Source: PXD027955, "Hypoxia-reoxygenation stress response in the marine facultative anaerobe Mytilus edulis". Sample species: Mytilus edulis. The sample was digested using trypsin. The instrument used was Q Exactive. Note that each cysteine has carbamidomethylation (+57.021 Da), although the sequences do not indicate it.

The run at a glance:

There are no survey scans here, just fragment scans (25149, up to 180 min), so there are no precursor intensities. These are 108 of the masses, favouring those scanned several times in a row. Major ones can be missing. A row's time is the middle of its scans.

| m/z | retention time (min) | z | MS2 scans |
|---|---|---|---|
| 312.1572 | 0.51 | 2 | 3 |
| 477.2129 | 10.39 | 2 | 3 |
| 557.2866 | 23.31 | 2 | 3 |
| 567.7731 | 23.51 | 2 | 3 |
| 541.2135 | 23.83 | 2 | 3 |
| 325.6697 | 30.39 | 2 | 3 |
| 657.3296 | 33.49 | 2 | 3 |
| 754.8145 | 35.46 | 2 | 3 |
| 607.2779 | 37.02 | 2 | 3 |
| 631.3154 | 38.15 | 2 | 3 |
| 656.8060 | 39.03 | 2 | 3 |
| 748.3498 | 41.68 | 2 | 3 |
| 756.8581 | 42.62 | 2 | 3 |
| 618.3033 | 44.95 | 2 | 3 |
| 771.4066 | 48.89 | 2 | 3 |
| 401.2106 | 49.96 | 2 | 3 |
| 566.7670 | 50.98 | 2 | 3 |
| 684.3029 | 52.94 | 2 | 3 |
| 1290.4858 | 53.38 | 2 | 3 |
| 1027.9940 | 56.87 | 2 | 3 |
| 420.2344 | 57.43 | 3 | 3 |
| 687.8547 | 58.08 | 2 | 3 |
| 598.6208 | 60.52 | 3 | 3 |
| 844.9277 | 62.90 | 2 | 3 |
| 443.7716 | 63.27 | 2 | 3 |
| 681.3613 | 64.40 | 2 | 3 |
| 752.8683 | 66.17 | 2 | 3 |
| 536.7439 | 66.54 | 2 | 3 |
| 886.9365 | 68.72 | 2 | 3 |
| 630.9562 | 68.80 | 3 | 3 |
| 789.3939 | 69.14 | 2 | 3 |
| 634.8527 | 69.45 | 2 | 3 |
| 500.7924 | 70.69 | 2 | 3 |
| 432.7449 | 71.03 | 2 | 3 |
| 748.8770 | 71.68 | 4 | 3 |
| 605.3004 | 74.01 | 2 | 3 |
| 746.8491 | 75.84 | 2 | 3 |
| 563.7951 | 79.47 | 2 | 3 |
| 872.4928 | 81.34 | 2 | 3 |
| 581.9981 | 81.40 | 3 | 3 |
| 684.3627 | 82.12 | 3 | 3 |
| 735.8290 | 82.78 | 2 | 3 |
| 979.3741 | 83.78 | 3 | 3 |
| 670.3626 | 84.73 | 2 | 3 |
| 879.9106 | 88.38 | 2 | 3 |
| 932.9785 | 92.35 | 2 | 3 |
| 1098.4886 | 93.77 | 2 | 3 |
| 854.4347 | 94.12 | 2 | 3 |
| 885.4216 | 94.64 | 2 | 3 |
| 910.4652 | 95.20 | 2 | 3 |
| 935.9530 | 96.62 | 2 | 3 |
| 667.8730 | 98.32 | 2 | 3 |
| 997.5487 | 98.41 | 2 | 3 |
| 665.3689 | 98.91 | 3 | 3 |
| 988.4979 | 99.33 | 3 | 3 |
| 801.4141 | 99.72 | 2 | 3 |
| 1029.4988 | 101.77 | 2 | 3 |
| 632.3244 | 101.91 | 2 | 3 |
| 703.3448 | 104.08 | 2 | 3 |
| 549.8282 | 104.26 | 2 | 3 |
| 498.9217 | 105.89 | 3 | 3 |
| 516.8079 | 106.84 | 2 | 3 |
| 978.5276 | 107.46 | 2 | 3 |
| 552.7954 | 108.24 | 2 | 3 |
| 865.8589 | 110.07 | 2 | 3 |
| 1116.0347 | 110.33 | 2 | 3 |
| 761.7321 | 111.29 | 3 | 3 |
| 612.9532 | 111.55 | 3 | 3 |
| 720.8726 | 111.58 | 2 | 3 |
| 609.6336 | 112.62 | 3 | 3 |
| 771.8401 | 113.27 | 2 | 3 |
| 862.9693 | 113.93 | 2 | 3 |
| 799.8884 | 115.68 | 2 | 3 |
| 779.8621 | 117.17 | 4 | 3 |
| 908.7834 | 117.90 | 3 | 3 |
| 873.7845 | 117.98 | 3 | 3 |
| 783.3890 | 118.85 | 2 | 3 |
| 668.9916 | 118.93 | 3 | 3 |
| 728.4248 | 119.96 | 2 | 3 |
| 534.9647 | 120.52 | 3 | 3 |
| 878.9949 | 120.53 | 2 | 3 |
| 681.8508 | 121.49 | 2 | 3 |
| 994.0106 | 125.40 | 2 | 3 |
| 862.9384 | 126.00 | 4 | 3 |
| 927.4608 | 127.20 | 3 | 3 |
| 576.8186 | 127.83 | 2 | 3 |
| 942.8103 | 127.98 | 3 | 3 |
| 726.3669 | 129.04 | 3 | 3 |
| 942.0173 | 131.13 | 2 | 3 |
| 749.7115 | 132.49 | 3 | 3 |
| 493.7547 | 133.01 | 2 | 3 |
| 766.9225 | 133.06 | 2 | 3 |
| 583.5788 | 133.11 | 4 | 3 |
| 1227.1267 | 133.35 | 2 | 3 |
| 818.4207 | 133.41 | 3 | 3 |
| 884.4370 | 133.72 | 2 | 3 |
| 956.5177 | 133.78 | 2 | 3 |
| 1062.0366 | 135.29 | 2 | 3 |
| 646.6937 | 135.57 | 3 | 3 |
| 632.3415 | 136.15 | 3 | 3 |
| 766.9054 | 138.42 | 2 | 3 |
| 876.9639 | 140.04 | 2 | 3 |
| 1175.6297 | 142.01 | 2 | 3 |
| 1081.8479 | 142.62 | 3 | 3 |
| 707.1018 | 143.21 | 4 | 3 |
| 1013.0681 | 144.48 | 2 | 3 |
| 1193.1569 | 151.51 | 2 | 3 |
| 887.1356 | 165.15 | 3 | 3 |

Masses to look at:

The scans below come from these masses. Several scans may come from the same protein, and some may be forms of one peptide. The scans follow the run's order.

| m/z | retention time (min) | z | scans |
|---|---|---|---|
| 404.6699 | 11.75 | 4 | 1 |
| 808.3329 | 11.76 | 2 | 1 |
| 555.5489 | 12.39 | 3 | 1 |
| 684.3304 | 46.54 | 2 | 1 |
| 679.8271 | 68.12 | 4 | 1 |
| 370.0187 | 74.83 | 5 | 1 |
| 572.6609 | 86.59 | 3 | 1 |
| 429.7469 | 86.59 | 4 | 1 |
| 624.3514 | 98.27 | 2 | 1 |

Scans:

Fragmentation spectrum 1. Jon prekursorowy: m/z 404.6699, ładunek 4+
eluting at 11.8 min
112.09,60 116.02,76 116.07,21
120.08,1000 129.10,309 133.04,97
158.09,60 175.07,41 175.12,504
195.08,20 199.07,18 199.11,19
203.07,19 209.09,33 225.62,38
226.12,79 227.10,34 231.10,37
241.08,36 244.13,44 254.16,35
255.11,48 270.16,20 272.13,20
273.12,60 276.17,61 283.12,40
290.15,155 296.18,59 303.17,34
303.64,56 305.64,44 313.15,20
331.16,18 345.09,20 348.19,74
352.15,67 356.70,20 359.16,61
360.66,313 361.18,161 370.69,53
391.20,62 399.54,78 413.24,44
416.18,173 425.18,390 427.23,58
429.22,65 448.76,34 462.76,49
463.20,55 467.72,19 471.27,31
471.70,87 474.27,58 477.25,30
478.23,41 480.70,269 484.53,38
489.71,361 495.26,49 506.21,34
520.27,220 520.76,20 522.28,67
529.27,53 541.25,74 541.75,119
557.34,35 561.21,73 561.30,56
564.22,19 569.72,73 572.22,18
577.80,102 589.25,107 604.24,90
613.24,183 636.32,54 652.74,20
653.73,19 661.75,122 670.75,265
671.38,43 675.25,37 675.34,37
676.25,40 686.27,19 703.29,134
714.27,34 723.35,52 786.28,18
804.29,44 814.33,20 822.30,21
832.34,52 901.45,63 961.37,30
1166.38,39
Ion assignments: [(112.09, "Imm-R-NH3"), (120.08, "Imm-F"), (133.04, "Imm-C(cam)"), (158.09, "y1-NH3"), (175.07, "DS-CO internal"), (175.12, "y1"), (203.07, "DS internal"), (244.13, "KD internal"), (272.13, "y2-H2O"), (273.12, "y2-NH3"), (276.17, "b2"), (290.15, "y2"), (303.64, "y4^2"), (313.15, "KDS-H2O internal"), (331.16, "KDS internal"), (352.15, "y5-NH3^2"), (360.66, "y5^2"), (391.20, "b3"), (416.18, "y6-H2O^2"), (425.18, "y6^2"), (429.22, "y3-NH3"), (478.23, "b4"), (480.70, "y7-H2O^2"), (489.71, "y7^2"), (561.21, "y8-NH3^2"), (569.72, "y8^2"), (589.25, "y4-NH3"), (604.24, "y9-H2O^2"), (613.24, "y9^2"), (661.75, "y10-H2O^2"), (670.75, "y10^2"), (703.29, "y5-NH3"), (832.34, "y6-NH3")]
Assignment: FKDSCEENCRDR
Estimated confidence: secure, 99%
Source protein: Integrin beta (MEDL_31257, A0A8S3S6M3)

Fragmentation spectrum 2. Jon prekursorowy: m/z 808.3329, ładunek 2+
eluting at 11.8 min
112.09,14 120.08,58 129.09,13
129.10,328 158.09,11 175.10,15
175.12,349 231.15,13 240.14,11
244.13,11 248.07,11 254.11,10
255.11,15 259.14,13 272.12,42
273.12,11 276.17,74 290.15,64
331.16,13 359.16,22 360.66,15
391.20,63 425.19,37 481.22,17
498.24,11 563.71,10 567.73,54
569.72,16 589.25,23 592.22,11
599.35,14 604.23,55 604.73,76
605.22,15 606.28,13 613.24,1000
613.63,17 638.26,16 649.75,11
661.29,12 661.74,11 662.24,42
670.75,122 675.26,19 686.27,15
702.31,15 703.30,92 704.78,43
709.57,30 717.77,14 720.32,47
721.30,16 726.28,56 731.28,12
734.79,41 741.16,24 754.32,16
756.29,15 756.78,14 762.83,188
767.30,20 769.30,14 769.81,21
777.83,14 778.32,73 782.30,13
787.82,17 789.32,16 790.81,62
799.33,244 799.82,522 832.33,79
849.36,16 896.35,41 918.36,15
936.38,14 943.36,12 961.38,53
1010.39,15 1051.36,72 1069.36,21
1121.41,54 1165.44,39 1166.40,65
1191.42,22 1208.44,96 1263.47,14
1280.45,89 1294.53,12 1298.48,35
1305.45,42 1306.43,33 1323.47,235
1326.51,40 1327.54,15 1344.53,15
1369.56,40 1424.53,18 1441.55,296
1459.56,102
The same neutral mass as scan 1, at another charge and at about the same time. Recurring here: that scan's b2, b3, y1, y2, y6^2, y8^2, y9^2 and y10^2.
Ion assignments: [(112.09, "Imm-R-NH3"), (120.08, "Imm-F"), (158.09, "y1-NH3"), (175.12, "y1"), (244.13, "KD internal"), (248.07, "SC internal"), (259.14, "b2-NH3"), (273.12, "y2-NH3"), (276.17, "b2"), (290.15, "y2"), (331.16, "KDS internal"), (391.20, "b3"), (425.19, "y6^2"), (569.72, "y8^2"), (589.25, "y4-NH3"), (604.23, "y9-H2O^2"), (604.73, "y9-NH3^2"), (606.28, "y4"), (613.24, "y9^2"), (638.26, "b5"), (661.74, "y10-H2O^2"), (662.24, "y10-NH3^2"), (670.75, "y10^2"), (702.31, "y5-H2O"), (703.30, "y5-NH3"), (720.32, "y5"), (726.28, "y11-NH3^2"), (734.79, "y11^2"), (767.30, "b6"), (799.33, "prec-H2O^2"), (799.82, "prec-NH3^2"), (832.33, "y6-NH3"), (849.36, "y6"), (896.35, "b7"), (961.38, "y7-NH3"), (1010.39, "b8"), (1121.41, "y8-NH3"), (1208.44, "y9-NH3"), (1323.47, "y10-NH3"), (1326.51, "b10"), (1424.53, "b11-NH3"), (1441.55, "b11")]
Assignment: FKDSCEENCRDR
Estimated confidence: secure, 99%
Source protein: Integrin beta (MEDL_31257, A0A8S3S6M3)

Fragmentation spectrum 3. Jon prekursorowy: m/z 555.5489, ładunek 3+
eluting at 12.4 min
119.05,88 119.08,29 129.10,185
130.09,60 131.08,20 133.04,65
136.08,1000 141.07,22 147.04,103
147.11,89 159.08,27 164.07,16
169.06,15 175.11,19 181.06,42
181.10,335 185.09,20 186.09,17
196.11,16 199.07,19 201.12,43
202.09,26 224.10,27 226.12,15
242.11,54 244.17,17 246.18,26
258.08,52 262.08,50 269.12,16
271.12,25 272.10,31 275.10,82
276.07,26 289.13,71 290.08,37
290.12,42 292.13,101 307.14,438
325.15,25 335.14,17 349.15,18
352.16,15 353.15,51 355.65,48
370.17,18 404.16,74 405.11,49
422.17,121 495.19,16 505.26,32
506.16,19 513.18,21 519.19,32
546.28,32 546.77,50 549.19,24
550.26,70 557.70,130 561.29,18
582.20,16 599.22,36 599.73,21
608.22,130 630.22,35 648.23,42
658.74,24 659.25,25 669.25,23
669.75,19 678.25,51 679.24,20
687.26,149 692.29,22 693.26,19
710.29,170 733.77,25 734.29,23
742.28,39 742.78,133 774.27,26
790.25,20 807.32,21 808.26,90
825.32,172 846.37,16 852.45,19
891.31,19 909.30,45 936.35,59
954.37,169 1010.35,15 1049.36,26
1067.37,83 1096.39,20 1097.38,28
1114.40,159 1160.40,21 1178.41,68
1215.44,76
Ion assignments: [(129.10, "y1-H2O"), (130.09, "y1-NH3"), (131.08, "GT-CO internal"), (133.04, "Imm-C(cam)"), (136.08, "Imm-Y"), (141.07, "GT-H2O internal"), (147.11, "y1"), (159.08, "GT internal"), (186.09, "QG internal"), (262.08, "TC internal"), (275.10, "b2-NH3"), (276.07, "DC internal"), (289.13, "y2-H2O"), (290.08, "CE internal"), (290.12, "y2-NH3"), (292.13, "b2"), (307.14, "y2"), (349.15, "b3"), (355.65, "y5^2"), (404.16, "y3-H2O"), (405.11, "CED internal"), (422.17, "y3"), (519.19, "DCKD internal"), (549.19, "y8-NH3^2"), (550.26, "y4"), (557.70, "y8^2"), (599.22, "y9-H2O^2"), (608.22, "y9^2"), (658.74, "y10^2"), (678.25, "y11-H2O^2"), (687.26, "y11^2"), (692.29, "y5-H2O"), (693.26, "b6-H2O"), (710.29, "y5"), (742.28, "y12-H2O^2"), (742.78, "y12-NH3^2"), (807.32, "y6-H2O"), (825.32, "y6"), (936.35, "y7-H2O"), (954.37, "y7"), (1096.39, "y8-H2O"), (1114.40, "y8"), (1215.44, "y9")]
Assignment: YQGTTCEDCKDCK
Estimated confidence: secure, 99%
Source protein: Integrin beta (MEDL_31257, A0A8S3S6M3)

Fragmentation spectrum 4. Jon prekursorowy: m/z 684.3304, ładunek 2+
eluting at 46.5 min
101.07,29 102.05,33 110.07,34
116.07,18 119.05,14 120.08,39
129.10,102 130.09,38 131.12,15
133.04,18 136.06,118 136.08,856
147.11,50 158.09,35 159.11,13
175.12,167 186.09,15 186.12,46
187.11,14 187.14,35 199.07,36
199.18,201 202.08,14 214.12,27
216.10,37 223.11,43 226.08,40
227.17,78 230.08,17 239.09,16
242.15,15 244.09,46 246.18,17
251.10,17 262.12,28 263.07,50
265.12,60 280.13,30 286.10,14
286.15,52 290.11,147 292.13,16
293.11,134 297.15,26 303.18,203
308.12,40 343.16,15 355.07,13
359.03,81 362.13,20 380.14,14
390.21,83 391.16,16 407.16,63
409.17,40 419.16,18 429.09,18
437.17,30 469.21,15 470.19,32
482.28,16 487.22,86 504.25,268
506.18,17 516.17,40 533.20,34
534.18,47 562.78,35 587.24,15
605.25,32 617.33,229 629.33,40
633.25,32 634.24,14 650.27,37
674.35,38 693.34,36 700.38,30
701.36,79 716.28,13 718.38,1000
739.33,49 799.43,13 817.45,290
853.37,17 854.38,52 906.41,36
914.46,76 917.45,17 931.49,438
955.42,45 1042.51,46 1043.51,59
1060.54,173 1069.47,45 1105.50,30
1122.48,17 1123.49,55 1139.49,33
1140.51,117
Ion assignments: [(101.07, "Imm-Q"), (102.05, "Imm-E"), (136.08, "Imm-Y"), (158.09, "y1-NH3"), (175.12, "y1"), (186.12, "NV-CO internal"), (202.08, "NS internal"), (214.12, "NV internal"), (216.10, "SQ internal"), (223.11, "SY-CO internal"), (226.08, "EN-H2O internal"), (244.09, "EN internal"), (251.10, "SY internal"), (265.12, "YE-CO internal"), (280.13, "a3"), (286.15, "y2-NH3"), (290.11, "b3-H2O"), (293.11, "YE internal"), (303.18, "y2"), (308.12, "b3"), (343.16, "ENV internal"), (380.14, "SYE internal"), (390.21, "y3"), (407.16, "YEN internal"), (409.17, "a4"), (419.16, "b4-H2O"), (437.17, "b4"), (487.22, "y4-NH3"), (504.25, "y4"), (533.20, "b5-H2O"), (534.18, "b5-NH3"), (617.33, "y5"), (633.25, "b6-NH3"), (650.27, "b6"), (700.38, "y6-H2O"), (701.36, "y6-NH3"), (718.38, "y6"), (799.43, "y7-H2O"), (817.45, "y7"), (914.46, "y8-NH3"), (931.49, "y8"), (1042.51, "y9-H2O"), (1043.51, "y9-NH3"), (1060.54, "y9")]
Assignment: GSYENVTINSQR
Estimated confidence: secure, 99%
Source protein: Uncharacterized protein (MEDL_20514, A0A8S3RHB1)

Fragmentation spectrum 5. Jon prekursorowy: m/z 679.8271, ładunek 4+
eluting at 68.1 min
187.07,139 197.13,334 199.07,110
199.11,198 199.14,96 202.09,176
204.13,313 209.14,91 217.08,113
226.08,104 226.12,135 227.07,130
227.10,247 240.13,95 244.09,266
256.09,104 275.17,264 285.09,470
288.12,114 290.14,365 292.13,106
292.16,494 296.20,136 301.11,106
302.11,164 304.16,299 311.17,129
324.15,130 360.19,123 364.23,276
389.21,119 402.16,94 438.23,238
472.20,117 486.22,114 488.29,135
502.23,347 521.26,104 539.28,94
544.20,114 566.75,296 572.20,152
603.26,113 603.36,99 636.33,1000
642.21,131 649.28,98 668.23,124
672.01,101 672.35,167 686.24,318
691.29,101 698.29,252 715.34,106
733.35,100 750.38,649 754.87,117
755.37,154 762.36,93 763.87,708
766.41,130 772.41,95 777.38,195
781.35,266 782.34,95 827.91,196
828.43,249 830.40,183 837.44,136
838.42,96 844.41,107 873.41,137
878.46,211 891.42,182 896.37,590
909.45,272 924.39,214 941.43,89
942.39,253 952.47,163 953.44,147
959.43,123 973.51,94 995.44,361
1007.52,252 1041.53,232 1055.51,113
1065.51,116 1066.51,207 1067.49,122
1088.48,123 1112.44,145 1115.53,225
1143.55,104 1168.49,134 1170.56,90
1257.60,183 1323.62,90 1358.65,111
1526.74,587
Ion assignments: [(204.13, "y2"), (275.17, "y3"), (288.12, "TGE internal"), (292.13, "YAG internal"), (301.11, "GEN internal"), (302.11, "b2"), (311.17, "NPV internal"), (360.19, "PVY internal"), (389.21, "YKP internal"), (402.16, "TGEN internal"), (438.23, "y4"), (486.22, "PATSE internal"), (488.29, "PVYK internal"), (539.28, "y5"), (636.33, "y6"), (649.28, "PATSEY internal"), (672.01, "y18^3"), (672.35, "y18^3+i"), (686.24, "b6-NH3"), (715.34, "y13^2"), (733.35, "y7-NH3"), (750.38, "y7"), (754.87, "y14-H2O^2"), (755.37, "y14-NH3^2"), (763.87, "y14^2"), (827.91, "y15^2"), (909.45, "y16^2"), (1007.52, "y18^2"), (1041.53, "y9"), (1257.60, "y11"), (1358.65, "prec^2"), (1526.74, "y14")]
Assignment: WDTGENPVYKPATSEYKNPTYAGK
Estimated confidence: secure, 99%
Source protein: Integrin beta (MEDL_31257, A0A8S3S6M3)

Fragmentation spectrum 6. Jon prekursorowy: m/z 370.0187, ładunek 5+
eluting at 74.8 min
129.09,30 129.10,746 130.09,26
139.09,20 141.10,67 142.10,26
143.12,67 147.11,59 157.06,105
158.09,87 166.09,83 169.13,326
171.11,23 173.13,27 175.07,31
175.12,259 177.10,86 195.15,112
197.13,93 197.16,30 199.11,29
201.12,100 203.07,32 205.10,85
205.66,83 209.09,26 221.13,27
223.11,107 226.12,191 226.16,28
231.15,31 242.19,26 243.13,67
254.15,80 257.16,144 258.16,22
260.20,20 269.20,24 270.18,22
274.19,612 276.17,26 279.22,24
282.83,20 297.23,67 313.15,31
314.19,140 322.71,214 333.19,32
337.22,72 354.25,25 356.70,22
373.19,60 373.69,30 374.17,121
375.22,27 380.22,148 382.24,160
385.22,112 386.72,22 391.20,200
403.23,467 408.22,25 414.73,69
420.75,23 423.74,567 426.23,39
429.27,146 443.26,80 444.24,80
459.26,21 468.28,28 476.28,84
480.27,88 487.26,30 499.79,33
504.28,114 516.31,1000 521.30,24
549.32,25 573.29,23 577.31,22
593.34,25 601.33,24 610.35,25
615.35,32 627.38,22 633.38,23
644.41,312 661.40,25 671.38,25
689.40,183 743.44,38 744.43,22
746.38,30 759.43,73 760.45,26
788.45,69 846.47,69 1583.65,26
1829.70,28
Ion assignments: [(143.12, "GL-CO internal"), (158.09, "y1-NH3"), (169.13, "PV-CO internal"), (171.11, "GL internal"), (173.13, "LS-CO internal"), (175.07, "SD-CO internal"), (175.12, "y1"), (197.13, "PV internal"), (201.12, "LS internal"), (203.07, "SD internal"), (226.16, "KP internal"), (242.19, "IK internal"), (243.13, "LE internal"), (254.15, "PVG internal"), (257.16, "y2-NH3"), (258.16, "b2-H2O"), (270.18, "VGL internal"), (274.19, "y2"), (276.17, "b2"), (282.83, "y7^3"), (314.19, "y5-NH3^2"), (322.71, "y5^2"), (356.70, "b6-NH3^2"), (373.19, "b3-H2O"), (374.17, "b3-NH3"), (380.22, "y6^2"), (382.24, "KPVG internal"), (385.22, "y3-H2O"), (391.20, "b3"), (403.23, "y3"), (414.73, "y7-H2O^2"), (423.74, "y7^2"), (443.26, "b8^2"), (444.24, "LSDK internal"), (476.28, "a4"), (487.26, "b4-NH3"), (499.79, "y9-H2O^2"), (504.28, "b4"), (516.31, "y4"), (549.32, "y10-H2O^2"), (615.35, "b5-NH3"), (627.38, "y5-NH3"), (644.41, "y5"), (759.43, "y6"), (846.47, "y7")]
Assignment: KFDIKPVGLSDKLEVR with an M+2 precursor
Estimated confidence: secure, 99%
Source protein: Integrin beta (MEDL_31257, A0A8S3S6M3)

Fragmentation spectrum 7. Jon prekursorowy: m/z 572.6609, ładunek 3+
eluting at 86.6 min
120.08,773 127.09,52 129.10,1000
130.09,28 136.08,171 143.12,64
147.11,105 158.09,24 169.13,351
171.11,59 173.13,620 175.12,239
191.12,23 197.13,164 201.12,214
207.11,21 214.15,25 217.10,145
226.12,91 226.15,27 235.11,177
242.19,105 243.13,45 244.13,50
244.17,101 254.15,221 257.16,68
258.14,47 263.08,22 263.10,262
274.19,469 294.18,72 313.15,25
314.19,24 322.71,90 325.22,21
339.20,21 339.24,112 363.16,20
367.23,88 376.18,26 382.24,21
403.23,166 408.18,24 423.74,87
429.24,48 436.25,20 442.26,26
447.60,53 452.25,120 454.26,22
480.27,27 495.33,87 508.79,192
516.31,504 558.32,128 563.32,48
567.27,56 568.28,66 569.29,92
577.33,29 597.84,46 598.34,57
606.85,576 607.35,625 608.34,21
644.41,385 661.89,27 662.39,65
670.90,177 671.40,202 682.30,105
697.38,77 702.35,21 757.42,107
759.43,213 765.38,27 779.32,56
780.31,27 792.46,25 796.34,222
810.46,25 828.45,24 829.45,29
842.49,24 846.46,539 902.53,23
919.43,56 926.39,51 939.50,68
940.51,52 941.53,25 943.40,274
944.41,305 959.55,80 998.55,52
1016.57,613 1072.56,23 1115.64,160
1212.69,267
Ion assignments: [(120.08, "Imm-F"), (143.12, "GL-CO internal"), (158.09, "y1-NH3"), (169.13, "PV-CO internal"), (171.11, "GL internal"), (173.13, "LS-CO internal"), (175.12, "y1"), (197.13, "PV internal"), (201.12, "LS internal"), (226.15, "KP internal"), (235.11, "a2"), (242.19, "IK internal"), (243.13, "LE internal"), (244.13, "b4-NH3^2"), (254.15, "PVG internal"), (257.16, "y2-NH3"), (258.14, "GLS internal"), (263.10, "b2"), (274.19, "y2"), (314.19, "y5-NH3^2"), (322.71, "y5^2"), (325.22, "KPV internal"), (339.24, "IKP internal"), (367.23, "PVGL internal"), (376.18, "b3"), (382.24, "KPVG internal"), (403.23, "y3"), (423.74, "y7^2"), (447.60, "y12^3"), (454.26, "DIKP internal"), (480.27, "y8^2"), (508.79, "y9^2"), (516.31, "y4"), (558.32, "y10^2"), (569.29, "PVGLSD internal"), (597.84, "y11-H2O^2"), (598.34, "y11-NH3^2"), (606.85, "y11^2"), (607.35, "y11^2+i"), (644.41, "y5"), (661.89, "y12-H2O^2"), (662.39, "y12-NH3^2"), (670.90, "y12^2"), (671.40, "y12^2+i"), (757.42, "b7"), (759.43, "y6"), (828.45, "y7-H2O"), (846.46, "y7"), (940.51, "b9-NH3"), (941.53, "y8-H2O"), (959.55, "y8"), (998.55, "y9-H2O"), (1016.57, "y9"), (1072.56, "b10"), (1115.64, "y10"), (1212.69, "y11")]
Assignment: FDIKPVGLSDKLEVR
Estimated confidence: secure, 99%
Source protein: Integrin beta (MEDL_31257, A0A8S3S6M3)

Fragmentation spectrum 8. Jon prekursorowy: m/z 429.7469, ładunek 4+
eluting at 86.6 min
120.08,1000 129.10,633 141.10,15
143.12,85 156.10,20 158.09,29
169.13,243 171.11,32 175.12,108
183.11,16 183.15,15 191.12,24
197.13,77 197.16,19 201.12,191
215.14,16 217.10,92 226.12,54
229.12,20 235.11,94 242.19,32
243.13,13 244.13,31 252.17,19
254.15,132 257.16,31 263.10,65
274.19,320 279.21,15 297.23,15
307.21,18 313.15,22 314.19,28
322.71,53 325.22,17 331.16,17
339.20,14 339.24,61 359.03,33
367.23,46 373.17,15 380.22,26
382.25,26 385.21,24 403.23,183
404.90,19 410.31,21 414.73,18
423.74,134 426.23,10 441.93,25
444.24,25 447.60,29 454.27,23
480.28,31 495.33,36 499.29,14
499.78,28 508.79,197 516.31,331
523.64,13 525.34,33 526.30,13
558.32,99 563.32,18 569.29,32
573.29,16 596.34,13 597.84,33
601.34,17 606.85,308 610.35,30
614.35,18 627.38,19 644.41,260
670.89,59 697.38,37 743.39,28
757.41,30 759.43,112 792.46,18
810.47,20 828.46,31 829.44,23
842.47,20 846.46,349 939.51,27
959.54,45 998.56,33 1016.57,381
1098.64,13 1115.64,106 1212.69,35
The same neutral mass as scan 7, at another charge and at about the same time. Recurring here: that scan's y9, y9^2, y10, y10^2, y11, y11^2, y12^2 and y12^3.
Ion assignments: [(120.08, "Imm-F"), (143.12, "GL-CO internal"), (158.09, "y1-NH3"), (169.13, "PV-CO internal"), (171.11, "GL internal"), (175.12, "y1"), (183.11, "LS-H2O internal"), (197.13, "PV internal"), (201.12, "LS internal"), (215.14, "LE-CO internal"), (229.12, "DI internal"), (235.11, "a2"), (242.19, "IK internal"), (243.13, "LE internal"), (244.13, "b4-NH3^2"), (254.15, "PVG internal"), (257.16, "y2-NH3"), (263.10, "b2"), (274.19, "y2"), (313.15, "SDK-H2O internal"), (314.19, "y5-NH3^2"), (322.71, "y5^2"), (325.22, "KPV internal"), (331.16, "SDK internal"), (339.24, "IKP internal"), (367.23, "PVGL internal"), (373.17, "GLSD internal"), (380.22, "y6^2"), (382.25, "KPVG internal"), (385.21, "y3-H2O"), (403.23, "y3"), (404.90, "y11^3"), (414.73, "y7-H2O^2"), (423.74, "y7^2"), (444.24, "LSDK internal"), (447.60, "y12^3"), (454.27, "DIKP internal"), (480.28, "y8^2"), (499.29, "y4-NH3"), (499.78, "y9-H2O^2"), (508.79, "y9^2"), (516.31, "y4"), (523.64, "y14^3"), (558.32, "y10^2"), (569.29, "PVGLSD internal"), (597.84, "y11-H2O^2"), (601.34, "b5"), (606.85, "y11^2"), (627.38, "y5-NH3"), (644.41, "y5"), (670.89, "y12^2"), (757.41, "b7"), (759.43, "y6"), (828.46, "y7-H2O"), (829.44, "y7-NH3"), (846.46, "y7"), (959.54, "y8"), (998.56, "y9-H2O"), (1016.57, "y9"), (1115.64, "y10"), (1212.69, "y11")]
Assignment: FDIKPVGLSDKLEVR
Estimated confidence: secure, 99%
Source protein: Integrin beta (MEDL_31257, A0A8S3S6M3)

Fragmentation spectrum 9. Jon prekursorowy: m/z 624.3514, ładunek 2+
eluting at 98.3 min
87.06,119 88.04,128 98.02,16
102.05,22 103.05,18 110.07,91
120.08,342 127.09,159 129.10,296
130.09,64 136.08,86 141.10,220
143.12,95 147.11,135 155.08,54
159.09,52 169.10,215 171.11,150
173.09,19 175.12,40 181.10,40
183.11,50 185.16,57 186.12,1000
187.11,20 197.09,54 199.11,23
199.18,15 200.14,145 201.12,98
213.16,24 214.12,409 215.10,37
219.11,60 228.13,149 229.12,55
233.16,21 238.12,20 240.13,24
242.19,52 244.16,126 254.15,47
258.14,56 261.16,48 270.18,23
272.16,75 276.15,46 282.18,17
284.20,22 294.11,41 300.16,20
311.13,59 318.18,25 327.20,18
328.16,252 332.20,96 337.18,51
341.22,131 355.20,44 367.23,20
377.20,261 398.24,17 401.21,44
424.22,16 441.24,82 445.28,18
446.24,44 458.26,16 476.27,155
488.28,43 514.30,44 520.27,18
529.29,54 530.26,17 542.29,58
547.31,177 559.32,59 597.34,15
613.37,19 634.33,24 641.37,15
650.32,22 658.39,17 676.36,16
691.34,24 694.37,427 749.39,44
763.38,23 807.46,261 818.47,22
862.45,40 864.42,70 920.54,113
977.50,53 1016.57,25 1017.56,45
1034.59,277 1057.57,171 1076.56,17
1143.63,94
Ion assignments: [(87.06, "a1"), (102.05, "Imm-E"), (120.08, "Imm-F"), (129.10, "y1-H2O"), (130.09, "y1-NH3"), (143.12, "AV-CO internal"), (147.11, "y1"), (171.11, "AV internal"), (183.11, "VT-H2O internal"), (186.12, "a2"), (197.09, "b2-NH3"), (200.14, "NL-CO internal"), (201.12, "VT internal"), (214.12, "b2"), (219.11, "FA internal"), (228.13, "NL internal"), (233.16, "IF-CO internal"), (254.15, "AVT-H2O internal"), (258.14, "y2-H2O"), (261.16, "IF internal"), (272.16, "AVT internal"), (276.15, "y2"), (300.16, "a3"), (311.13, "b3-NH3"), (318.18, "FAV internal"), (327.20, "VNL internal"), (328.16, "b3"), (332.20, "IFA internal"), (341.22, "NLI internal"), (377.20, "y3"), (424.22, "b4-NH3"), (441.24, "b4"), (445.28, "LIFA internal"), (458.26, "y4-H2O"), (476.27, "y4"), (488.28, "NLIF internal"), (547.31, "y5"), (676.36, "y6-H2O"), (694.37, "y6"), (807.46, "y7"), (920.54, "y8"), (1016.57, "y9-H2O"), (1017.56, "y9-NH3"), (1034.59, "y9")]
Assignment: NVNLIFAVTEK
Estimated confidence: secure, 99%
Source protein: Integrin beta (MEDL_31257, A0A8S3S6M3)

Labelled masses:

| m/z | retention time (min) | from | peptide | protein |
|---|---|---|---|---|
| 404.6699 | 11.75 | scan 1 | FKDSCEENCRDR | Integrin beta (A0A8S3S6M3) |
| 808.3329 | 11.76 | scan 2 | FKDSCEENCRDR | Integrin beta (A0A8S3S6M3) |
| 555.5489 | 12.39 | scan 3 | YQGTTCEDCKDCK | Integrin beta (A0A8S3S6M3) |
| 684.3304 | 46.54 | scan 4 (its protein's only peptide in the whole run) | GSYENVTINSQR | Uncharacterized protein (A0A8S3RHB1) (rests on one peptide) |
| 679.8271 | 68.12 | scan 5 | WDTGENPVYKPATSEYKNPTYAGK | Integrin beta (A0A8S3S6M3) |
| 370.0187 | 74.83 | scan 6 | KFDIKPVGLSDKLEVR with an M+2 precursor | Integrin beta (A0A8S3S6M3) |
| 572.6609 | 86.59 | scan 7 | FDIKPVGLSDKLEVR | Integrin beta (A0A8S3S6M3) |
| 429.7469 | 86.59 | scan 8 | FDIKPVGLSDKLEVR | Integrin beta (A0A8S3S6M3) |
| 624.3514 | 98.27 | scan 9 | NVNLIFAVTEK | Integrin beta (A0A8S3S6M3) |

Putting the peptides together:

- Scans 1, 2, 3, 5, 6, 7, 8 and 9: 6 peptides of Integrin beta (MEDL_31257, A0A8S3S6M3). These scans cover residues 64-74, 178-193, 371-383, 403-414 and 513-536 of its 536 residues.